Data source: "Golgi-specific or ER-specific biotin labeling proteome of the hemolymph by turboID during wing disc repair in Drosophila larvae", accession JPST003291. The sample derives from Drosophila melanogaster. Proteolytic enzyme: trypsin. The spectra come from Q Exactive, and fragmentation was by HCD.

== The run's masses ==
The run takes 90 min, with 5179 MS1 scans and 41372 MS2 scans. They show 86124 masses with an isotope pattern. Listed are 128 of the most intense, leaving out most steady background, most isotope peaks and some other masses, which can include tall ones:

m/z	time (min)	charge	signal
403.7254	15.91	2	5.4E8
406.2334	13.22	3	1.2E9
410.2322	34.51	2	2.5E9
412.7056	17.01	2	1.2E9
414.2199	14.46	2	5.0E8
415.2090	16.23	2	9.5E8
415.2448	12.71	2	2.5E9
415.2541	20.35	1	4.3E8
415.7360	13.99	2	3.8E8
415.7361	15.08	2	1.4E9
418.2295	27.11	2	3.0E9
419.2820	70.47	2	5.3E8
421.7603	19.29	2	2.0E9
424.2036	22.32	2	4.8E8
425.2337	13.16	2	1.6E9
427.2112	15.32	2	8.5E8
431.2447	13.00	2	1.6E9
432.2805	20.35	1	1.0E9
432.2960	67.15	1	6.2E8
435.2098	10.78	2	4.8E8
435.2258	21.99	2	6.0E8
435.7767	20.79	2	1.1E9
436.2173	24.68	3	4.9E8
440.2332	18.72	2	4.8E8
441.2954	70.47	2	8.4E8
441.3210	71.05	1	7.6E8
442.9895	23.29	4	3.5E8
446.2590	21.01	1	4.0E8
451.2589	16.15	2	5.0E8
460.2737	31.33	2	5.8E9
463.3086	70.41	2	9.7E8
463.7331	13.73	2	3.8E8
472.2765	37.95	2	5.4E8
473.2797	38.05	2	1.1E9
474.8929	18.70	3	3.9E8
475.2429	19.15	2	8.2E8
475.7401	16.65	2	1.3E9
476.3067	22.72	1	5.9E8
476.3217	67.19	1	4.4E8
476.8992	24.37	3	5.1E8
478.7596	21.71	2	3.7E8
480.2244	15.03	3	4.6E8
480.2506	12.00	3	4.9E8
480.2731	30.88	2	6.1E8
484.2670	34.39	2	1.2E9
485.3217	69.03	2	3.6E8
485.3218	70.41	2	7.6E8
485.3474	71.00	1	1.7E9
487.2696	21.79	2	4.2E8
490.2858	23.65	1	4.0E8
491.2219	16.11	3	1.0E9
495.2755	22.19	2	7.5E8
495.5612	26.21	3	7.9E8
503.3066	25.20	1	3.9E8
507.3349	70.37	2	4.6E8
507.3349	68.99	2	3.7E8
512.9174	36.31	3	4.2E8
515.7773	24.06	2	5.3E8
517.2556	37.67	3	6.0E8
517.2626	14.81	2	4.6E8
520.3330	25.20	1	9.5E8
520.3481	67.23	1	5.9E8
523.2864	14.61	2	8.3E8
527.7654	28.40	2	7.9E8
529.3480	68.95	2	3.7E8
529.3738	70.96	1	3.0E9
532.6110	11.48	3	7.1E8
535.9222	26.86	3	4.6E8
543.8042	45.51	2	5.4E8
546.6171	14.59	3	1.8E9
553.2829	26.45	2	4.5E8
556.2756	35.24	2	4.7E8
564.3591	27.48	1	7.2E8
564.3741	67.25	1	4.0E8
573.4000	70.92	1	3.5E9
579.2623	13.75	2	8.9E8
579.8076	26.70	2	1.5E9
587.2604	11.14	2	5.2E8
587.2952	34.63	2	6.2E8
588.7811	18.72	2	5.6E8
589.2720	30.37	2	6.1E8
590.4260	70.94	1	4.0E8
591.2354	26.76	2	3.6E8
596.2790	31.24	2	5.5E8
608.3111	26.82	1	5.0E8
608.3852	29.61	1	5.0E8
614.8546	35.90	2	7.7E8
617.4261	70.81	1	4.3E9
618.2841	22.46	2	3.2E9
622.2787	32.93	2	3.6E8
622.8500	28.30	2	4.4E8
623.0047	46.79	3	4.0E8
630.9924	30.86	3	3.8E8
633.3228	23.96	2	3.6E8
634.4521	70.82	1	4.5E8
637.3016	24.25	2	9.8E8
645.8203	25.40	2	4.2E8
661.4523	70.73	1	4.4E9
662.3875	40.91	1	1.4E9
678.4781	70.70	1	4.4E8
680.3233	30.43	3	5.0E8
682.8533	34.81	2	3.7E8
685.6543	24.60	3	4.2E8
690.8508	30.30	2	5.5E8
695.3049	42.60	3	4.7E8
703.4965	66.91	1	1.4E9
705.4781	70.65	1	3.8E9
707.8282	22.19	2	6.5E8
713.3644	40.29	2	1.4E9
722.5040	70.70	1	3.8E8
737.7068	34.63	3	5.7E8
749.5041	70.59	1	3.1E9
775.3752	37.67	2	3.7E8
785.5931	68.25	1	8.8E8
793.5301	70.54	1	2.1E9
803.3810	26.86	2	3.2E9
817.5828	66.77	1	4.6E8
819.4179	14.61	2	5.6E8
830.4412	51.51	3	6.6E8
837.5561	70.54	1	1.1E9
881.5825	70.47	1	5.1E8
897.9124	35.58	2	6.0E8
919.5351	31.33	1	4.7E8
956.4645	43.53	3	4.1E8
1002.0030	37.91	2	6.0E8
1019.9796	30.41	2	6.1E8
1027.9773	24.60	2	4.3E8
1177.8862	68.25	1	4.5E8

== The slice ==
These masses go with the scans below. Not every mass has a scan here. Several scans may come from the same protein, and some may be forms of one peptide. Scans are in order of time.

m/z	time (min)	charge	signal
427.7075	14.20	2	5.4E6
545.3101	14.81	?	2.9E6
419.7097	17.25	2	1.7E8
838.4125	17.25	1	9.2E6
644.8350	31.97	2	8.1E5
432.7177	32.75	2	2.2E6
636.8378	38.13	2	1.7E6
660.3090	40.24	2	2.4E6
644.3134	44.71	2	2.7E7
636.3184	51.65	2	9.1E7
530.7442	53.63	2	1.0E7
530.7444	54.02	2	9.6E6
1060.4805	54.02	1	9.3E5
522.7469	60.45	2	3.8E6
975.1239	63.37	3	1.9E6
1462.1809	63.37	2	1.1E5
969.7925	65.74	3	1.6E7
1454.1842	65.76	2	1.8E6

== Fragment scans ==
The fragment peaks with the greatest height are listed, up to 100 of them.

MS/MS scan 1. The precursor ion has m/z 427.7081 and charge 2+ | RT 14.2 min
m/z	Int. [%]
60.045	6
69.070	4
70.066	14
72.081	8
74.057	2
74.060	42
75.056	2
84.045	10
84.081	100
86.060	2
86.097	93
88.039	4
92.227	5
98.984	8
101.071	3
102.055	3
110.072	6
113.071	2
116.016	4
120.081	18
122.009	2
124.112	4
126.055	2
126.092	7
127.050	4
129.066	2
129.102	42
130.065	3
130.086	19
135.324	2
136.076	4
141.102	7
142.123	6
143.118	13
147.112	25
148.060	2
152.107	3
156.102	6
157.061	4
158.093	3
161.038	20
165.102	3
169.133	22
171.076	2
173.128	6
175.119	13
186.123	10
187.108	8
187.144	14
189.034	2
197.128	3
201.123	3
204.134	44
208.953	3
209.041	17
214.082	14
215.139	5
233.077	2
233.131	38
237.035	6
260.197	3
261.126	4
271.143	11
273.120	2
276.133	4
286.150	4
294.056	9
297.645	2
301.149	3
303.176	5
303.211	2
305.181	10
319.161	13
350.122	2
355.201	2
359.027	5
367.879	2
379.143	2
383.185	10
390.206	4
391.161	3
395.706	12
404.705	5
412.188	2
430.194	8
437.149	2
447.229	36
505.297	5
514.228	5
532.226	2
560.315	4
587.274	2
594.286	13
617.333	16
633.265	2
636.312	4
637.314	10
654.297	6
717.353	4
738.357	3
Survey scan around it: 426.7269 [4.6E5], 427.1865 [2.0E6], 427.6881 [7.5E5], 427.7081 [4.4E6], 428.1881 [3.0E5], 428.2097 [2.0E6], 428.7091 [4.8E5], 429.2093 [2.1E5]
Match: M(+15.99)IFQDGK (0.95)
Fragment assignments: [(84.08, "Imm-K-NH3"), (86.10, "Imm-L/I"), (204.13, "y2"), (129.10, "y1-H2O"), (233.13, "a2"), (147.11, "y1"), (130.09, "y1-NH3"), (120.08, "Imm-F"), (319.16, "y3"), (594.29, "y5"), (395.71, "precursor-CH4SO 2+"), (186.12, "y2-H2O"), (84.05, "Imm-Q-NH3"), (430.19, "y4-NH3"), (187.11, "y2-NH3"), (88.04, "Imm-D"), (261.13, "b2"), (101.07, "Imm-Q"), (391.16, "FQD internal"), (197.13, "b2-CH4SO"), (301.15, "y3-H2O"), (633.27, "b5-H2O"), (297.65, "y5 2+")]

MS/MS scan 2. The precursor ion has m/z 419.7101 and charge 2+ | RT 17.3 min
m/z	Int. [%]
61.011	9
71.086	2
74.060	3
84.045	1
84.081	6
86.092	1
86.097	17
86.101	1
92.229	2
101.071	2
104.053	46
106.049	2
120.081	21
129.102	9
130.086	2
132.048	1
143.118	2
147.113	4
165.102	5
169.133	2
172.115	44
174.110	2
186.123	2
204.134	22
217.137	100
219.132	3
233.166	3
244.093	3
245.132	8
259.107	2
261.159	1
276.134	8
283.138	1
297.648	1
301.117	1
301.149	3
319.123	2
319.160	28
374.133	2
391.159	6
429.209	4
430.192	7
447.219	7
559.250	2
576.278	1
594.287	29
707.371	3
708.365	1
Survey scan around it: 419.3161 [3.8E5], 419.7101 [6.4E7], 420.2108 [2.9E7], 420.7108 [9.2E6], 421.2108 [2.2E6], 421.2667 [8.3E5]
Relative to scan 1, the neutral mass is about 16.00 Da lighter. Recurring here: scan 1's y1, y2, y3, y5 and y5 2+. Moved by the same mass: scan 1's b2 to 245.13.
Match: MIFQDGK (0.99)
Fragment assignments: [(217.14, "a2"), (104.05, "Imm-M"), (594.29, "y5"), (319.16, "y3"), (204.13, "y2"), (120.08, "Imm-F"), (86.10, "Imm-L/I"), (129.10, "y1-H2O"), (245.13, "b2"), (276.13, "FQ internal"), (430.19, "y4-NH3"), (447.22, "y4"), (391.16, "FQD internal"), (84.08, "Imm-K-NH3"), (429.21, "y4-H2O"), (147.11, "y1"), (707.37, "y6"), (233.17, "IF-CO internal"), (244.09, "QD internal"), (301.15, "y3-H2O"), (186.12, "y2-H2O"), (101.07, "Imm-Q"), (130.09, "y1-NH3"), (261.16, "IF internal"), (84.05, "Imm-Q-NH3"), (297.65, "y5 2+"), (576.28, "y5-H2O")]

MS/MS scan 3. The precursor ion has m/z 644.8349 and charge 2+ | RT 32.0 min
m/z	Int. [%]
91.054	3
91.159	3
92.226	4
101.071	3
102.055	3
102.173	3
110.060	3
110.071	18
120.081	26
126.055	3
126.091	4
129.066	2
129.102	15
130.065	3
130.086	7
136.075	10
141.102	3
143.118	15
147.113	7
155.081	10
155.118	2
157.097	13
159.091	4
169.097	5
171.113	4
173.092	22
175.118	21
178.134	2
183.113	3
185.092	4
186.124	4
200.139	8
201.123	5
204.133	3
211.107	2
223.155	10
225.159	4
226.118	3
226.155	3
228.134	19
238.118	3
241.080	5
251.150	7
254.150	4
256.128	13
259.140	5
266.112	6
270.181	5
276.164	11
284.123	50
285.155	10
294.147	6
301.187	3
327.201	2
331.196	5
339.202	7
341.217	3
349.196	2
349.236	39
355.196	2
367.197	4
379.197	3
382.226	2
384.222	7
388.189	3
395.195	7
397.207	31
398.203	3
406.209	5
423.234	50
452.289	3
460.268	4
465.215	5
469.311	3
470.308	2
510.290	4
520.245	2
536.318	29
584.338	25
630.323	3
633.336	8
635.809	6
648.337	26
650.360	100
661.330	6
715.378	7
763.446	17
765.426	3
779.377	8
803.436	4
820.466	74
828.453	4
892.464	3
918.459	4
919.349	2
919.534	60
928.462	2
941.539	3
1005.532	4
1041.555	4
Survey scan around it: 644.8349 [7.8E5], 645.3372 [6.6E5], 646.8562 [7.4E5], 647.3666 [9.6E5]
Match: (+26.02)-EQLLMPGVTM(+15.99)K (0.90)
Fragment assignments: [(284.12, "b2"), (397.21, "b3"), (648.34, "y6"), (584.34, "y6-CH4SO"), (129.10, "y1-H2O"), (256.13, "a2"), (779.38, "y7"), (130.09, "y1-NH3"), (715.38, "y7-CH4SO"), (147.11, "y1"), (395.20, "y3"), (266.11, "b2-H2O"), (294.15, "y2"), (331.20, "y3-CH4SO"), (510.29, "b4"), (379.20, "b3-H2O"), (102.06, "Imm-E"), (630.32, "y6-H2O"), (101.07, "Imm-Q"), (892.46, "y8")]

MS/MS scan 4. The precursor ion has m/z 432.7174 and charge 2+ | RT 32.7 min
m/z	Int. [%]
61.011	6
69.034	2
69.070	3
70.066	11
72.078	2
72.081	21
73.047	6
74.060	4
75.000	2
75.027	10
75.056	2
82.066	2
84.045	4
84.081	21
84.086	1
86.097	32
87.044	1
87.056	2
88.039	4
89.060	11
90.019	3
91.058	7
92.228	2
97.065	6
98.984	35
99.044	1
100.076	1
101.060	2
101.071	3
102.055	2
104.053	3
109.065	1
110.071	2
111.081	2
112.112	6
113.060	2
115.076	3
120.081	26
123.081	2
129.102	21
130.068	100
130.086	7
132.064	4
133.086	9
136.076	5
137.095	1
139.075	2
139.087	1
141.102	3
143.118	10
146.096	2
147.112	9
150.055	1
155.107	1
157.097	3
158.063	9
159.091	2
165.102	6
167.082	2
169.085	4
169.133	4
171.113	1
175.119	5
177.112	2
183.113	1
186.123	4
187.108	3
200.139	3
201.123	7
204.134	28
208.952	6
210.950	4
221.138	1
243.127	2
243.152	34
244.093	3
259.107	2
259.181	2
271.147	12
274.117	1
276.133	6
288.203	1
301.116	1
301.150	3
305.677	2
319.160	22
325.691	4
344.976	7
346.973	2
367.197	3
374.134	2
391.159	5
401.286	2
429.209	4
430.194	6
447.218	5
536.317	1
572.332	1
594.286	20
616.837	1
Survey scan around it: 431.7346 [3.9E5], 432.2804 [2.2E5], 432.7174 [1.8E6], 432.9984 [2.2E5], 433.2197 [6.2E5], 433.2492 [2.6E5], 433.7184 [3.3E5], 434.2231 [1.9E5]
Against scan 2, this peptide measures about 26.01 Da heavier. Recurring here: that scan's y1, y2, y3, y4 and y5. Moved by the same mass: that scan's b2 to 271.15.
Match: (+26.02)-MIFQDGK (0.85); anything else (0.15)
Fragment assignments: [(130.07, "a1"), (243.15, "a2"), (86.10, "Imm-L/I"), (204.13, "y2"), (120.08, "Imm-F"), (319.16, "y3"), (129.10, "y1-H2O"), (84.08, "Imm-K-NH3"), (594.29, "y5"), (271.15, "b2"), (147.11, "y1"), (158.06, "b1"), (130.09, "y1-NH3"), (276.13, "FQ internal"), (430.19, "y4-NH3"), (391.16, "FQD internal"), (447.22, "y4"), (84.05, "Imm-Q-NH3"), (88.04, "Imm-D"), (429.21, "y4-H2O"), (186.12, "y2-H2O"), (187.11, "y2-NH3"), (104.05, "Imm-M"), (244.09, "QD internal"), (101.07, "Imm-Q"), (301.15, "y3-H2O")]

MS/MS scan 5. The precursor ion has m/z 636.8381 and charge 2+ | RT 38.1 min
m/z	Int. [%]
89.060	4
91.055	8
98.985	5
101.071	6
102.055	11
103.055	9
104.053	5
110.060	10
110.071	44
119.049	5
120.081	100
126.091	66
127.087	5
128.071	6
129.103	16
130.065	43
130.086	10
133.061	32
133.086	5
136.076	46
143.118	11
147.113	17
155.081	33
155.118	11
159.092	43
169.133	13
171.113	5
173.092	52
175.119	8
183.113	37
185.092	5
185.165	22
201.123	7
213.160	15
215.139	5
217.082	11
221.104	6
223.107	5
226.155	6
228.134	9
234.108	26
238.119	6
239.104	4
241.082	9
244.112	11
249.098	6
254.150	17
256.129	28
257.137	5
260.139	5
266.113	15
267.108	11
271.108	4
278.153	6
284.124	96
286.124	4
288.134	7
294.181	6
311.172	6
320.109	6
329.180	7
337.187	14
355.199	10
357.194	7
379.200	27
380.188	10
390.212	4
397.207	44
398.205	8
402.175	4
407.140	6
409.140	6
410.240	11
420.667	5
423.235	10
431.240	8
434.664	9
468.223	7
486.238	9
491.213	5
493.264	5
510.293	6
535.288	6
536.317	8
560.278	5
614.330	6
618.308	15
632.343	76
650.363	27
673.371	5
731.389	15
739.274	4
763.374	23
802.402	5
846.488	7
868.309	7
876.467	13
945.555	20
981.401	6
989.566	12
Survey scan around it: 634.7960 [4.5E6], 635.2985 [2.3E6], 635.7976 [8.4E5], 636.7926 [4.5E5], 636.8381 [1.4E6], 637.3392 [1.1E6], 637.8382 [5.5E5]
Against scan 3, the neutral mass is about 15.99 Da lighter. Shared peaks include scan 3's b2, b3, b4 and y1. Shifted by that mass: scan 3's y2 to 278.15, y3 to 379.20, y6 to 632.34, y7 to 763.37, y8 to 876.47.
Match: (+26.02)-EQLLMPGVTMK (0.90)
Fragment assignments: [(284.12, "b2"), (632.34, "y6"), (397.21, "b3"), (256.13, "a2"), (379.20, "y3"), (763.37, "y7"), (254.15, "PGV internal"), (147.11, "y1"), (129.10, "y1-H2O"), (266.11, "b2-H2O"), (876.47, "y8"), (102.06, "Imm-E"), (130.09, "y1-NH3"), (355.20, "PGVT internal"), (486.24, "PGVTM internal"), (614.33, "y6-H2O"), (101.07, "Imm-Q"), (128.07, "a1"), (278.15, "y2"), (510.29, "b4"), (535.29, "y5"), (493.26, "b4-NH3"), (104.05, "Imm-M"), (286.12, "MPG internal")]

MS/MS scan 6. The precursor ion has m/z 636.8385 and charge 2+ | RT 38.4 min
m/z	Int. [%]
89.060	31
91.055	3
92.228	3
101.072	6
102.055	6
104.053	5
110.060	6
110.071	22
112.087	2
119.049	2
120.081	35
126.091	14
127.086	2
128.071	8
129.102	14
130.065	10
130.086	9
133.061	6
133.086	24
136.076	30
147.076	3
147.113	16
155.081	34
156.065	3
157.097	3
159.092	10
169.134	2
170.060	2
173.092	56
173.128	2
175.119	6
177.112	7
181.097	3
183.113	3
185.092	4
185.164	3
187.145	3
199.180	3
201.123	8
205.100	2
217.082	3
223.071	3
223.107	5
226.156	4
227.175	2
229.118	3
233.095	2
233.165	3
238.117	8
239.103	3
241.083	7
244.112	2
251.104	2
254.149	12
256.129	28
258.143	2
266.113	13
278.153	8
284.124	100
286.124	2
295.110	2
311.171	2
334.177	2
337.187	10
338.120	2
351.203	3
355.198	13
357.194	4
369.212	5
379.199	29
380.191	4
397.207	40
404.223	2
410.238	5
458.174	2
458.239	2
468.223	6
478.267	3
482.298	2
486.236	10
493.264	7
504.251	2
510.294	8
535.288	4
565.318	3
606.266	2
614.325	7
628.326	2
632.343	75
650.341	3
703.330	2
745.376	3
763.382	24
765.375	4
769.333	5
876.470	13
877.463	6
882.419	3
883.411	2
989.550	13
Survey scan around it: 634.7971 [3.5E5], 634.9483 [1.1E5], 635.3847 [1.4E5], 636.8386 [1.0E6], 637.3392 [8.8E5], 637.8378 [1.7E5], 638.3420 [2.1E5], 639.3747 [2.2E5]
The same precursor as scan 5 and at about the same time. The peaks in common include scan 5's b4, y1, y2, y3, y5, y6, y7 and y8.
Match: (+26.02)-EQLLMPGVTMK (0.90)
Fragment assignments: [(284.12, "b2"), (632.34, "y6"), (397.21, "b3"), (155.08, "PG internal"), (379.20, "y3"), (256.13, "a2"), (763.38, "y7"), (147.11, "y1"), (129.10, "y1-H2O"), (266.11, "b2-H2O"), (989.55, "y9"), (876.47, "y8"), (355.20, "PGVT internal"), (254.15, "PGV internal"), (486.24, "PGVTM internal"), (130.09, "y1-NH3"), (201.12, "VT internal"), (128.07, "a1"), (510.29, "b4"), (278.15, "y2"), (493.26, "b4-NH3"), (102.06, "Imm-E"), (101.07, "Imm-Q"), (369.21, "a3"), (104.05, "Imm-M"), (535.29, "y5"), (157.10, "GV internal"), (745.38, "y7-H2O"), (156.07, "b1"), (199.18, "LL-CO internal"), (478.27, "y4"), (183.11, "VT-H2O internal"), (173.13, "VT-CO internal"), (227.18, "LL internal"), (205.10, "TM-CO internal"), (127.09, "PG-CO internal"), (628.33, "precursor-NH3 2+"), (286.12, "MPG internal"), (233.10, "TM internal"), (258.14, "GVT internal"), (482.30, "a4")]

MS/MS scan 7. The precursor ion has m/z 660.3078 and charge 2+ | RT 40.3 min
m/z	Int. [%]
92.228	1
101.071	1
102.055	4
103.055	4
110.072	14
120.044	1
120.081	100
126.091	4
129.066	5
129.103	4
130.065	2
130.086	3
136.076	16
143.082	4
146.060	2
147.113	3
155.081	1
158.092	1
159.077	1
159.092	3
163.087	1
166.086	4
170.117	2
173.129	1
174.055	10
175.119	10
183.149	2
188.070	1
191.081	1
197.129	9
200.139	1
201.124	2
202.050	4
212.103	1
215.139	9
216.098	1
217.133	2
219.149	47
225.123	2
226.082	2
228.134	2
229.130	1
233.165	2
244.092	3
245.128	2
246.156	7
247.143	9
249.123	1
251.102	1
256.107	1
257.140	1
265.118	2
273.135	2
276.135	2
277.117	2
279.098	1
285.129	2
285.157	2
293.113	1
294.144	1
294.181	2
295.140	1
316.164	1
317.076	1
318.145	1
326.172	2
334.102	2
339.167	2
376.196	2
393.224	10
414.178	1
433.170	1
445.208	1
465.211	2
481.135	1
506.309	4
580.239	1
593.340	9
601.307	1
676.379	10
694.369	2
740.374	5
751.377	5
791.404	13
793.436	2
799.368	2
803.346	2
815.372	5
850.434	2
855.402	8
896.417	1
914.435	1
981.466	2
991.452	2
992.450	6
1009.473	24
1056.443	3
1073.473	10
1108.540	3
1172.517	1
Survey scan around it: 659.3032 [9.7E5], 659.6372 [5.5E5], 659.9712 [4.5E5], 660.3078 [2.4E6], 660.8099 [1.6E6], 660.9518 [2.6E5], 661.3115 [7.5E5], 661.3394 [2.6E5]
Match: FVW(+31.99)DM(+15.99)SLFAR (0.90)
Fragment assignments: [(120.08, "Imm-F"), (219.15, "a2"), (1009.47, "y8-CH4SO"), (791.40, "y7-CH4SO"), (175.12, "y1"), (393.22, "y3"), (676.38, "y6-CH4SO"), (1073.47, "y8"), (593.34, "y5"), (247.14, "b2"), (855.40, "y7"), (246.16, "y2"), (740.37, "y6"), (506.31, "y4"), (159.09, "Imm-W"), (1056.44, "b8-H2O"), (1108.54, "y9-CH4SO"), (201.12, "SL internal"), (376.20, "y3-NH3"), (334.10, "W(+31.99)D internal"), (465.21, "b3"), (158.09, "y1-NH3"), (318.15, "VW(+31.99) internal"), (173.13, "SL-CO internal"), (229.13, "b2-H2O"), (580.24, "b4"), (433.17, "VW(+31.99)D internal"), (481.14, "W(+31.99)DM(+15.99) internal")]

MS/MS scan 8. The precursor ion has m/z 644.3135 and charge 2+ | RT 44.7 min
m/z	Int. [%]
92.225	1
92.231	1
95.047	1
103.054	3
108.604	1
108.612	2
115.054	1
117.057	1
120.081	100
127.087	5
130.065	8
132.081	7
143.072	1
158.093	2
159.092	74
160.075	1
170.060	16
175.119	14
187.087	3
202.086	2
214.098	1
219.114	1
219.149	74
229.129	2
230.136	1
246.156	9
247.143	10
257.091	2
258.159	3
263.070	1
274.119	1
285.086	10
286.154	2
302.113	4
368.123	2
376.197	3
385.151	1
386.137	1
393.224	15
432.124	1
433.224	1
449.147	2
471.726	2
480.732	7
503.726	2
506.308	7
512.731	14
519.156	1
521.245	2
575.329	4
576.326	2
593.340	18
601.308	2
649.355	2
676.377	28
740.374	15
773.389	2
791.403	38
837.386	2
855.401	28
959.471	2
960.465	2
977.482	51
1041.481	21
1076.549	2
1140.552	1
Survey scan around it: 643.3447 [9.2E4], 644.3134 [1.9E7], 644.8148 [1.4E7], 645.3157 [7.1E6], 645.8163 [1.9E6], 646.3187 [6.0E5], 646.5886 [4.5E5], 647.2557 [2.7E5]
Against scan 7, this peptide measures about 31.99 Da lighter. Recurring here: that scan's b2, y1, y2, y3, y4, y5, y6 and y7. Shifted by that mass: scan 7's b3 to 433.22, y8 to 1041.48.
Match: FVWDM(+15.99)SLFAR (0.99)
Fragment assignments: [(120.08, "Imm-F"), (219.15, "a2"), (159.09, "Imm-W"), (977.48, "y8-CH4SO"), (791.40, "y7-CH4SO"), (855.40, "y7"), (676.38, "y6-CH4SO"), (1041.48, "y8"), (593.34, "y5"), (740.37, "y6"), (393.22, "y3"), (512.73, "y8-NH3 2+"), (175.12, "y1"), (247.14, "b2"), (246.16, "y2"), (506.31, "y4"), (302.11, "WD internal"), (575.33, "y5-H2O"), (376.20, "y3-NH3"), (258.16, "VW-CO internal"), (1076.55, "y9-CH4SO"), (521.25, "y8 2+"), (286.15, "VW internal"), (449.15, "WDM(+15.99) internal"), (158.09, "y1-NH3"), (837.39, "y7-H2O"), (219.11, "FA internal"), (274.12, "WD-CO internal"), (263.07, "DM(+15.99) internal"), (433.22, "b3"), (1140.55, "y9")]

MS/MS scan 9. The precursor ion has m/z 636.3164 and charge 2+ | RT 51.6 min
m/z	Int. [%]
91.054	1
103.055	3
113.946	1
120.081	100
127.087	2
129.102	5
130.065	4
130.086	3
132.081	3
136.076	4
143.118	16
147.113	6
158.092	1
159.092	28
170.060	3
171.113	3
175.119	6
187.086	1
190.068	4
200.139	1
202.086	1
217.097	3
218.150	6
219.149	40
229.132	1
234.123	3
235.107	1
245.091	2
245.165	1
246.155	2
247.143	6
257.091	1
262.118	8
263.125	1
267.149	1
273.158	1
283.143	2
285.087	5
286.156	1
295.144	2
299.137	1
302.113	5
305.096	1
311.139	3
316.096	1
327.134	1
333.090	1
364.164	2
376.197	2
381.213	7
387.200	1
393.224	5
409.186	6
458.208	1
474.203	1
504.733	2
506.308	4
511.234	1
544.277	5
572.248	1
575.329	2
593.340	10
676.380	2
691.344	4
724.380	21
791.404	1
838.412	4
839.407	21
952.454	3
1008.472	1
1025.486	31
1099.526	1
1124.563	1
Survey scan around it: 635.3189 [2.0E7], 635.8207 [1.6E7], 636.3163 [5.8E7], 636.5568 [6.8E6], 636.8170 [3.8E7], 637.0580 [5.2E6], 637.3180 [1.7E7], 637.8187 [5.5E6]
Relative to scan 8, this peptide measures about 15.99 Da lighter. Shared peaks include that scan's b2, y1, y2, y3, y4 and y5. Moved by the same mass: scan 8's y6 to 724.38, y7 to 839.41, y8 to 1025.49, y9 to 1124.56.
Match: FVWDMSLFAR (0.99)
Fragment assignments: [(120.08, "Imm-F"), (219.15, "a2"), (1025.49, "y8"), (159.09, "Imm-W"), (839.41, "y7"), (724.38, "y6"), (593.34, "y5"), (247.14, "b2"), (175.12, "y1"), (302.11, "WD internal"), (393.22, "y3"), (506.31, "y4"), (376.20, "y3-NH3"), (246.16, "y2"), (575.33, "y5-H2O"), (504.73, "y8-NH3 2+"), (1124.56, "y9"), (1008.47, "b8-H2O"), (286.16, "VW internal"), (229.13, "b2-H2O"), (158.09, "y1-NH3")]
Looks chimeric with: GLFNFFYYAK, 2+, precursor 635.32. Ions: y1 147.11, b2 171.11, y2 218.15, y3 381.21, y4 544.28, y5 691.34, y6 838.41, y7 952.45, y8 1099.53

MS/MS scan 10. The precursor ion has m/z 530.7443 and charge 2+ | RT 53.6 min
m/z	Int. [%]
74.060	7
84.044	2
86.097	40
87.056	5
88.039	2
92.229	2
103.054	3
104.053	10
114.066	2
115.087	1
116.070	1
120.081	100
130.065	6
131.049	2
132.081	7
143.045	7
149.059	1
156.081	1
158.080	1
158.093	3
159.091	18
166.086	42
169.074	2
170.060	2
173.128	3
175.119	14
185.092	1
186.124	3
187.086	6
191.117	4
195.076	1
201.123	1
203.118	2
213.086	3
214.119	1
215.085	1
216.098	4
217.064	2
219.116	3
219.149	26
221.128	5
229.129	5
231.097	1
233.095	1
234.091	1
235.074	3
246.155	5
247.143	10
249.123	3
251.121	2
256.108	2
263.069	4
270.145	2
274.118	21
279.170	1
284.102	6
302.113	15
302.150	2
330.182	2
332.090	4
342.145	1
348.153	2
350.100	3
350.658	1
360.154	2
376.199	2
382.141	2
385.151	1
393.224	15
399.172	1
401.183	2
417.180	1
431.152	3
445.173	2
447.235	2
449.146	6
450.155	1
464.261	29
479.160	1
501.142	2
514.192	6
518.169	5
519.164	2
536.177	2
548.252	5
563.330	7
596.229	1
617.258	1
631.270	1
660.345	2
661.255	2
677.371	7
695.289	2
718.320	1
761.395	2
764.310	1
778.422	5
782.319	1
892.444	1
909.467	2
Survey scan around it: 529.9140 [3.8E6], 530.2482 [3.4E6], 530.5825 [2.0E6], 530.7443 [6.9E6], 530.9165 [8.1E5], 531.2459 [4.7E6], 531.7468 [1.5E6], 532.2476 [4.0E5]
Relative to scan 8, this peptide measures about 227.14 Da lighter. The peaks in common include scan 8's b2. Moved by the same mass: scan 8's y3 to 166.09 (y1 here), y4 to 279.17 (y2 here).
Match: FVWDM(+15.99)SLF (0.55); anything else (0.45)
Fragment assignments: [(120.08, "Imm-F"), (166.09, "y1"), (86.10, "Imm-L/I"), (219.15, "a2"), (274.12, "WD-CO internal"), (159.09, "Imm-W"), (302.11, "WD internal"), (104.05, "Imm-M"), (247.14, "b2"), (548.25, "b4"), (332.09, "DM(+15.99)S-H2O internal"), (263.07, "DM(+15.99) internal"), (350.10, "DM(+15.99)S internal"), (173.13, "SL-CO internal"), (235.07, "M(+15.99)S internal"), (536.18, "WDM(+15.99)S internal"), (88.04, "Imm-D"), (401.18, "VWD internal"), (695.29, "b5"), (217.06, "M(+15.99)S-H2O internal"), (764.31, "b6-H2O"), (201.12, "SL internal"), (279.17, "y2"), (718.32, "b6-CH4SO"), (782.32, "b6")]

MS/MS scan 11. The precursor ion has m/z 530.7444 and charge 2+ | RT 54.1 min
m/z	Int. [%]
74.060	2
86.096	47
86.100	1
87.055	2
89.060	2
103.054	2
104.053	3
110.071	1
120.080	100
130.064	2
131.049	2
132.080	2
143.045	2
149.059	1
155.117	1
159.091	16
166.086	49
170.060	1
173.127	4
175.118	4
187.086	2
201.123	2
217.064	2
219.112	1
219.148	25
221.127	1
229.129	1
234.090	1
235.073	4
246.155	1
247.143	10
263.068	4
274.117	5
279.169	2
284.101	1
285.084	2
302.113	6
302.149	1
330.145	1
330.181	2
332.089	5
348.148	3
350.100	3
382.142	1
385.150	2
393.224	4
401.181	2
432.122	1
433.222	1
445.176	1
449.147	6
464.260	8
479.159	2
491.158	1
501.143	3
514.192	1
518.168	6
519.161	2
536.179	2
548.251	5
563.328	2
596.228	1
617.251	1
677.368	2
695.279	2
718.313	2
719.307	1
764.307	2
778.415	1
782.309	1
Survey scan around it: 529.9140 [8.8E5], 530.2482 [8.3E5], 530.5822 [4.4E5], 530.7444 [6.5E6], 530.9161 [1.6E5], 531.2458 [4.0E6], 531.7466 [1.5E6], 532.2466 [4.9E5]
Relative to scan 8, this peptide measures about 227.14 Da lighter. Recurring here: that scan's b2 and b3. Moved by the same mass: scan 8's y3 to 166.09 (y1 here), y4 to 279.17 (y2 here).
Match: FVWDM(+15.99)SLF (0.99)
Fragment assignments: [(120.08, "Imm-F"), (166.09, "y1"), (86.10, "Imm-L/I"), (219.15, "a2"), (159.09, "Imm-W"), (247.14, "b2"), (302.11, "WD internal"), (449.15, "WDM(+15.99) internal"), (548.25, "b4"), (332.09, "DM(+15.99)S-H2O internal"), (274.12, "WD-CO internal"), (235.07, "M(+15.99)S internal"), (263.07, "DM(+15.99) internal"), (173.13, "SL-CO internal"), (350.10, "DM(+15.99)S internal"), (104.05, "Imm-M"), (536.18, "WDM(+15.99)S internal"), (401.18, "VWD internal"), (718.31, "b6-CH4SO"), (201.12, "SL internal"), (764.31, "b6-H2O"), (217.06, "M(+15.99)S-H2O internal"), (279.17, "y2"), (695.28, "b5"), (433.22, "b3"), (782.31, "b6")]

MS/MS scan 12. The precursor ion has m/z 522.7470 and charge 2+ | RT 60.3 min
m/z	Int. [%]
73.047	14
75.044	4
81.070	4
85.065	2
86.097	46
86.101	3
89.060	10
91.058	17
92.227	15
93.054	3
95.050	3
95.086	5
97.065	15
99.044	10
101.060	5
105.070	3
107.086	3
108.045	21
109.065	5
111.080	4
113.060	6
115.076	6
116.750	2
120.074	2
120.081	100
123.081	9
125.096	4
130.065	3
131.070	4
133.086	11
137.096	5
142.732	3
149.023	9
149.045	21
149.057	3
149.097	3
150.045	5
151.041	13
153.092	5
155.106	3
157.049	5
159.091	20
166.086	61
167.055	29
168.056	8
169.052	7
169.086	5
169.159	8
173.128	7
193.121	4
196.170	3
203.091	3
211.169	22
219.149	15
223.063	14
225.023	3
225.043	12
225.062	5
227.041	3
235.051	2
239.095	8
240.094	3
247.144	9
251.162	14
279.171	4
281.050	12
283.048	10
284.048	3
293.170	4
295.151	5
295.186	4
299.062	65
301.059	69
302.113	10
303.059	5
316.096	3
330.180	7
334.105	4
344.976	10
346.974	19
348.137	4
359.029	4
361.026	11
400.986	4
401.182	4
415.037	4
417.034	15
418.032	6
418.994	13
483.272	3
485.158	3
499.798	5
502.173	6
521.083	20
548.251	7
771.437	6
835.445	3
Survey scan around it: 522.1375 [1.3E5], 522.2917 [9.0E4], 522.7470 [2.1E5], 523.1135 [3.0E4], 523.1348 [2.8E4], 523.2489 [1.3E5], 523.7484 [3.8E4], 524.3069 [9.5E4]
Match: FVWDMSLF (0.35); anything else (0.65)
Fragment assignments: [(120.08, "Imm-F"), (166.09, "y1"), (86.10, "Imm-L/I"), (159.09, "Imm-W"), (219.15, "a2"), (247.14, "b2"), (548.25, "b4"), (334.11, "DMS internal"), (279.17, "y2"), (401.18, "VWD internal"), (316.10, "DMS-H2O internal")]

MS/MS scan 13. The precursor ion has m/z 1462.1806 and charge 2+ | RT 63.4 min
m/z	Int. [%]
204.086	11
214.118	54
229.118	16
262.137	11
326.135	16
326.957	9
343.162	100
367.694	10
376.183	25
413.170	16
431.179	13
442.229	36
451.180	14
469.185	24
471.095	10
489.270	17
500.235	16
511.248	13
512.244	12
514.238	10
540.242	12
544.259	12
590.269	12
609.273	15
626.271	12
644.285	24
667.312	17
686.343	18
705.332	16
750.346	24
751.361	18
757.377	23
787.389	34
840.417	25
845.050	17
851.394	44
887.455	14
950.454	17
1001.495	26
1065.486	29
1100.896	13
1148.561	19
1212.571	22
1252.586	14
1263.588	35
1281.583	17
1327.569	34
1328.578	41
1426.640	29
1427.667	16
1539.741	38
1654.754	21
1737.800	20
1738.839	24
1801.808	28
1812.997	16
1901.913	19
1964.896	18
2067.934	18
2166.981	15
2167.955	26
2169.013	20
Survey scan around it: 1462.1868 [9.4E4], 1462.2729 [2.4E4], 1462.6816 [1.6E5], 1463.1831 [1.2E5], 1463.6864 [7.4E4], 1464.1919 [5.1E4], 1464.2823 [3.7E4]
Match: NVEVSDLTTYFDLVDFDVTNM(+15.99)LNDK (0.99)
Fragment assignments: [(343.16, "b3"), (214.12, "b2"), (851.39, "y7"), (1328.58, "y11 isotope"), (1539.74, "y13"), (442.23, "b4"), (1263.59, "y11-CH4SO"), (1327.57, "y11"), (787.39, "y7-CH4SO"), (1065.49, "y9"), (1426.64, "y12"), (1801.81, "y15"), (1001.50, "y9-CH4SO"), (376.18, "y3"), (840.42, "b8-H2O"), (644.29, "b6"), (750.35, "y6"), (757.38, "b7"), (1212.57, "y10"), (1654.75, "y14"), (1148.56, "y10-CH4SO"), (686.34, "y6-CH4SO"), (1964.90, "y16"), (489.27, "y4"), (950.45, "y8"), (229.12, "VE internal"), (326.14, "b3-NH3"), (2166.98, "y18"), (1252.59, "b11-NH3"), (431.18, "EVSD internal"), (511.25, "b5-H2O"), (512.24, "b5-NH3"), (626.27, "b6-H2O"), (262.14, "y2")]

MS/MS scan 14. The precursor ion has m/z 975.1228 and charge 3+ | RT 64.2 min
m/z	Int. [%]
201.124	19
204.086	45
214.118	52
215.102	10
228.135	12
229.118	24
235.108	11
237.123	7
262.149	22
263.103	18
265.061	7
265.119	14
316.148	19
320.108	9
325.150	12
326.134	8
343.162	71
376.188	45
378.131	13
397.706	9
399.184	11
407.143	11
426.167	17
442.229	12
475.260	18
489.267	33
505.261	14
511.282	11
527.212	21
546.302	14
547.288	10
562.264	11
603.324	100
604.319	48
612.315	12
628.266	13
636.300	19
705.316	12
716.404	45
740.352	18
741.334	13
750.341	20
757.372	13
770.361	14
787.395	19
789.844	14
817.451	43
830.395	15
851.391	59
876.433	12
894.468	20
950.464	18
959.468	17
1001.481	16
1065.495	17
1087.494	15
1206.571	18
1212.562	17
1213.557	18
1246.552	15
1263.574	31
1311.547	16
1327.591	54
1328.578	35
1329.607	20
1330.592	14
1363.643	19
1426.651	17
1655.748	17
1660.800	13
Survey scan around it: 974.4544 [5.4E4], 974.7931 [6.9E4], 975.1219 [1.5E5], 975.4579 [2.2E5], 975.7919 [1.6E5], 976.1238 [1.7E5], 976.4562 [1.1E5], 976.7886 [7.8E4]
The same neutral mass as scan 13, in a different charge state. The peaks in common include scan 13's y4, y6, y7, y8, y9, y10, y11 and y12.
Match: NVEVSDLTTYFDLVDFDVTNM(+15.99)LNDK (0.99)
Fragment assignments: [(343.16, "b3"), (851.39, "y7"), (1327.59, "y11"), (214.12, "b2"), (376.19, "y3"), (489.27, "y4"), (527.21, "TYFD internal"), (750.34, "y6"), (787.40, "y7-CH4SO"), (316.15, "EVS internal"), (636.30, "y5"), (1213.56, "y10 isotope"), (950.46, "y8"), (740.35, "b7-NH3"), (426.17, "YFD internal"), (1212.56, "y10"), (959.47, "b9"), (1426.65, "y12"), (1065.50, "y9"), (770.36, "y13 2+"), (757.37, "b7"), (378.13, "DFD internal"), (442.23, "b4"), (705.32, "y12-NH3 2+"), (325.15, "b3-H2O"), (326.13, "b3-NH3")]

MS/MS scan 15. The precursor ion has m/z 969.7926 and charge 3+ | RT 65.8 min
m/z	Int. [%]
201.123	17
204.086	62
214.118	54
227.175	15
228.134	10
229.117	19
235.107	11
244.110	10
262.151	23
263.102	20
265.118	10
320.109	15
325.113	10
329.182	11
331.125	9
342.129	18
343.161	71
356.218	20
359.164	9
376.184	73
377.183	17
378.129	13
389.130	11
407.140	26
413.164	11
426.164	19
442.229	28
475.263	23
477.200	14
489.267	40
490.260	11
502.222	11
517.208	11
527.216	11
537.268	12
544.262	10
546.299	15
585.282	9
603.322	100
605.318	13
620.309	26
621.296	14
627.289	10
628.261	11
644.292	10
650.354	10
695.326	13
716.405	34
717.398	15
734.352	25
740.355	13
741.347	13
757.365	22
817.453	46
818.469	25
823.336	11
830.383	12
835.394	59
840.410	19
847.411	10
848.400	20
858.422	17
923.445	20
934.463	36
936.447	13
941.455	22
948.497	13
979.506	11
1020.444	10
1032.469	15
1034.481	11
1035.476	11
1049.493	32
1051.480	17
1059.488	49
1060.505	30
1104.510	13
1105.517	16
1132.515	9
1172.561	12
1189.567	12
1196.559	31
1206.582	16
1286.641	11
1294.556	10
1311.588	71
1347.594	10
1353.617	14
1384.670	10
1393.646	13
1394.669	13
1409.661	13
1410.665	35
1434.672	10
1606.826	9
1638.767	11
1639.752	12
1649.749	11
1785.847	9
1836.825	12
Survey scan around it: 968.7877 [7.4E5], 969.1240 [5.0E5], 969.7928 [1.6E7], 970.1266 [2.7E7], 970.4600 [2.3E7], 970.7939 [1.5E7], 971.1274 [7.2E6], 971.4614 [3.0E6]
Relative to scan 14, this peptide measures about 15.99 Da lighter. Shared peaks include that scan's b2, b3, b4, b7, y3 and y4. Shifted by that mass: scan 14's y5 to 620.31, y6 to 734.35, y7 to 835.39, y8 to 934.46, y9 to 1049.49.
Match: NVEVSDLTTYFDLVDFDVTNMLNDK (0.99)
Fragment assignments: [(376.18, "y3"), (343.16, "b3"), (1311.59, "y11"), (835.39, "y7"), (214.12, "b2"), (489.27, "y4"), (934.46, "y8"), (1410.67, "y12"), (1049.49, "y9"), (1196.56, "y10"), (442.23, "b4"), (620.31, "y5"), (734.35, "y6"), (757.37, "b7"), (941.46, "b9-H2O"), (426.16, "YFD internal"), (840.41, "b8-H2O"), (858.42, "b8"), (1105.52, "b10-NH3"), (1032.47, "y9-NH3"), (477.20, "VDFD internal"), (1104.51, "b10-H2O"), (378.13, "DFD internal"), (1393.65, "y12-NH3"), (740.36, "b7-NH3"), (527.22, "TYFD internal"), (1638.77, "y14"), (1294.56, "y11-NH3"), (644.29, "b6"), (1785.85, "y15"), (359.16, "y6-NH3 2+")]

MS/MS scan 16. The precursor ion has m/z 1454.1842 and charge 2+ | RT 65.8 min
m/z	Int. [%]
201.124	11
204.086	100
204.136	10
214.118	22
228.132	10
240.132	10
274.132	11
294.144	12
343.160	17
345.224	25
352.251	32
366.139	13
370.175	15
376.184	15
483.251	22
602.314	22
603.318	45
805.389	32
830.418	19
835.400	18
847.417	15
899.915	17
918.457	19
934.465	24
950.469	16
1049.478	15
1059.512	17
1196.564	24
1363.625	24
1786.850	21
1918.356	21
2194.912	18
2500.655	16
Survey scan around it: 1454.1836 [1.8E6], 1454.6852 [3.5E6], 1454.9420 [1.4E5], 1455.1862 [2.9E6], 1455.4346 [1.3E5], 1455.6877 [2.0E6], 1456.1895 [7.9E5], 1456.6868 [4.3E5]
Same neutral mass as scan 15, at another charge and at about the same time. Shared peaks include scan 15's b2, b3, y3, y7, y8, y9 and y10.
Match: NVEVSDLTTYFDLVDFDVTNMLNDK (0.90)
Fragment assignments: [(1196.56, "y10"), (934.47, "y8"), (214.12, "b2"), (835.40, "y7"), (343.16, "b3"), (1049.48, "y9"), (376.18, "y3")]

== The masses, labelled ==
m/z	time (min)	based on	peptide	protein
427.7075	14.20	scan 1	M(+15.99)IFQDGK	Lsp1beta
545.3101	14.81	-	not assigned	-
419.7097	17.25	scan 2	MIFQDGK	Lsp1beta
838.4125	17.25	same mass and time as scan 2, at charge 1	MIFQDGK	Lsp1beta
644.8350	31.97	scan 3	(+26.02)-EQLLMPGVTM(+15.99)K	Lsp1beta
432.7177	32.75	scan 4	(+26.02)-MIFQDGK	Lsp1beta
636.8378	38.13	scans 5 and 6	(+26.02)-EQLLMPGVTMK	Lsp1beta
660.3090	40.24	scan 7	FVW(+31.99)DM(+15.99)SLFAR	Lsp1beta
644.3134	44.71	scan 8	FVWDM(+15.99)SLFAR	Lsp1beta
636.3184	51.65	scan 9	FVWDMSLFAR	Lsp1beta
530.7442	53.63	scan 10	FVWDM(+15.99)SLF (uncertain)	Lsp1beta, if the peptide is right
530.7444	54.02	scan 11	FVWDM(+15.99)SLF	Lsp1beta
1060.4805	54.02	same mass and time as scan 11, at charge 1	FVWDM(+15.99)SLF	Lsp1beta
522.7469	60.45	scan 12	FVWDMSLF (only a guess)	Lsp1beta, if the peptide is right
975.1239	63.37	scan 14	NVEVSDLTTYFDLVDFDVTNM(+15.99)LNDK	Lsp1beta
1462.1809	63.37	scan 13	NVEVSDLTTYFDLVDFDVTNM(+15.99)LNDK	Lsp1beta
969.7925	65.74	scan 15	NVEVSDLTTYFDLVDFDVTNMLNDK	Lsp1beta
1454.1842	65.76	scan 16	NVEVSDLTTYFDLVDFDVTNMLNDK	Lsp1beta

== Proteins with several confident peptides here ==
- Scans 1, 2, 3, 4, 5, 6, 7, 8, 9, 11, 13, 14, 15 and 16: 5 peptides of Larval serum protein 1 beta chain (Lsp1beta, P11996). These scans cover residues 509-561 of its 789 residues. Scans 10 and 12 may belong here too.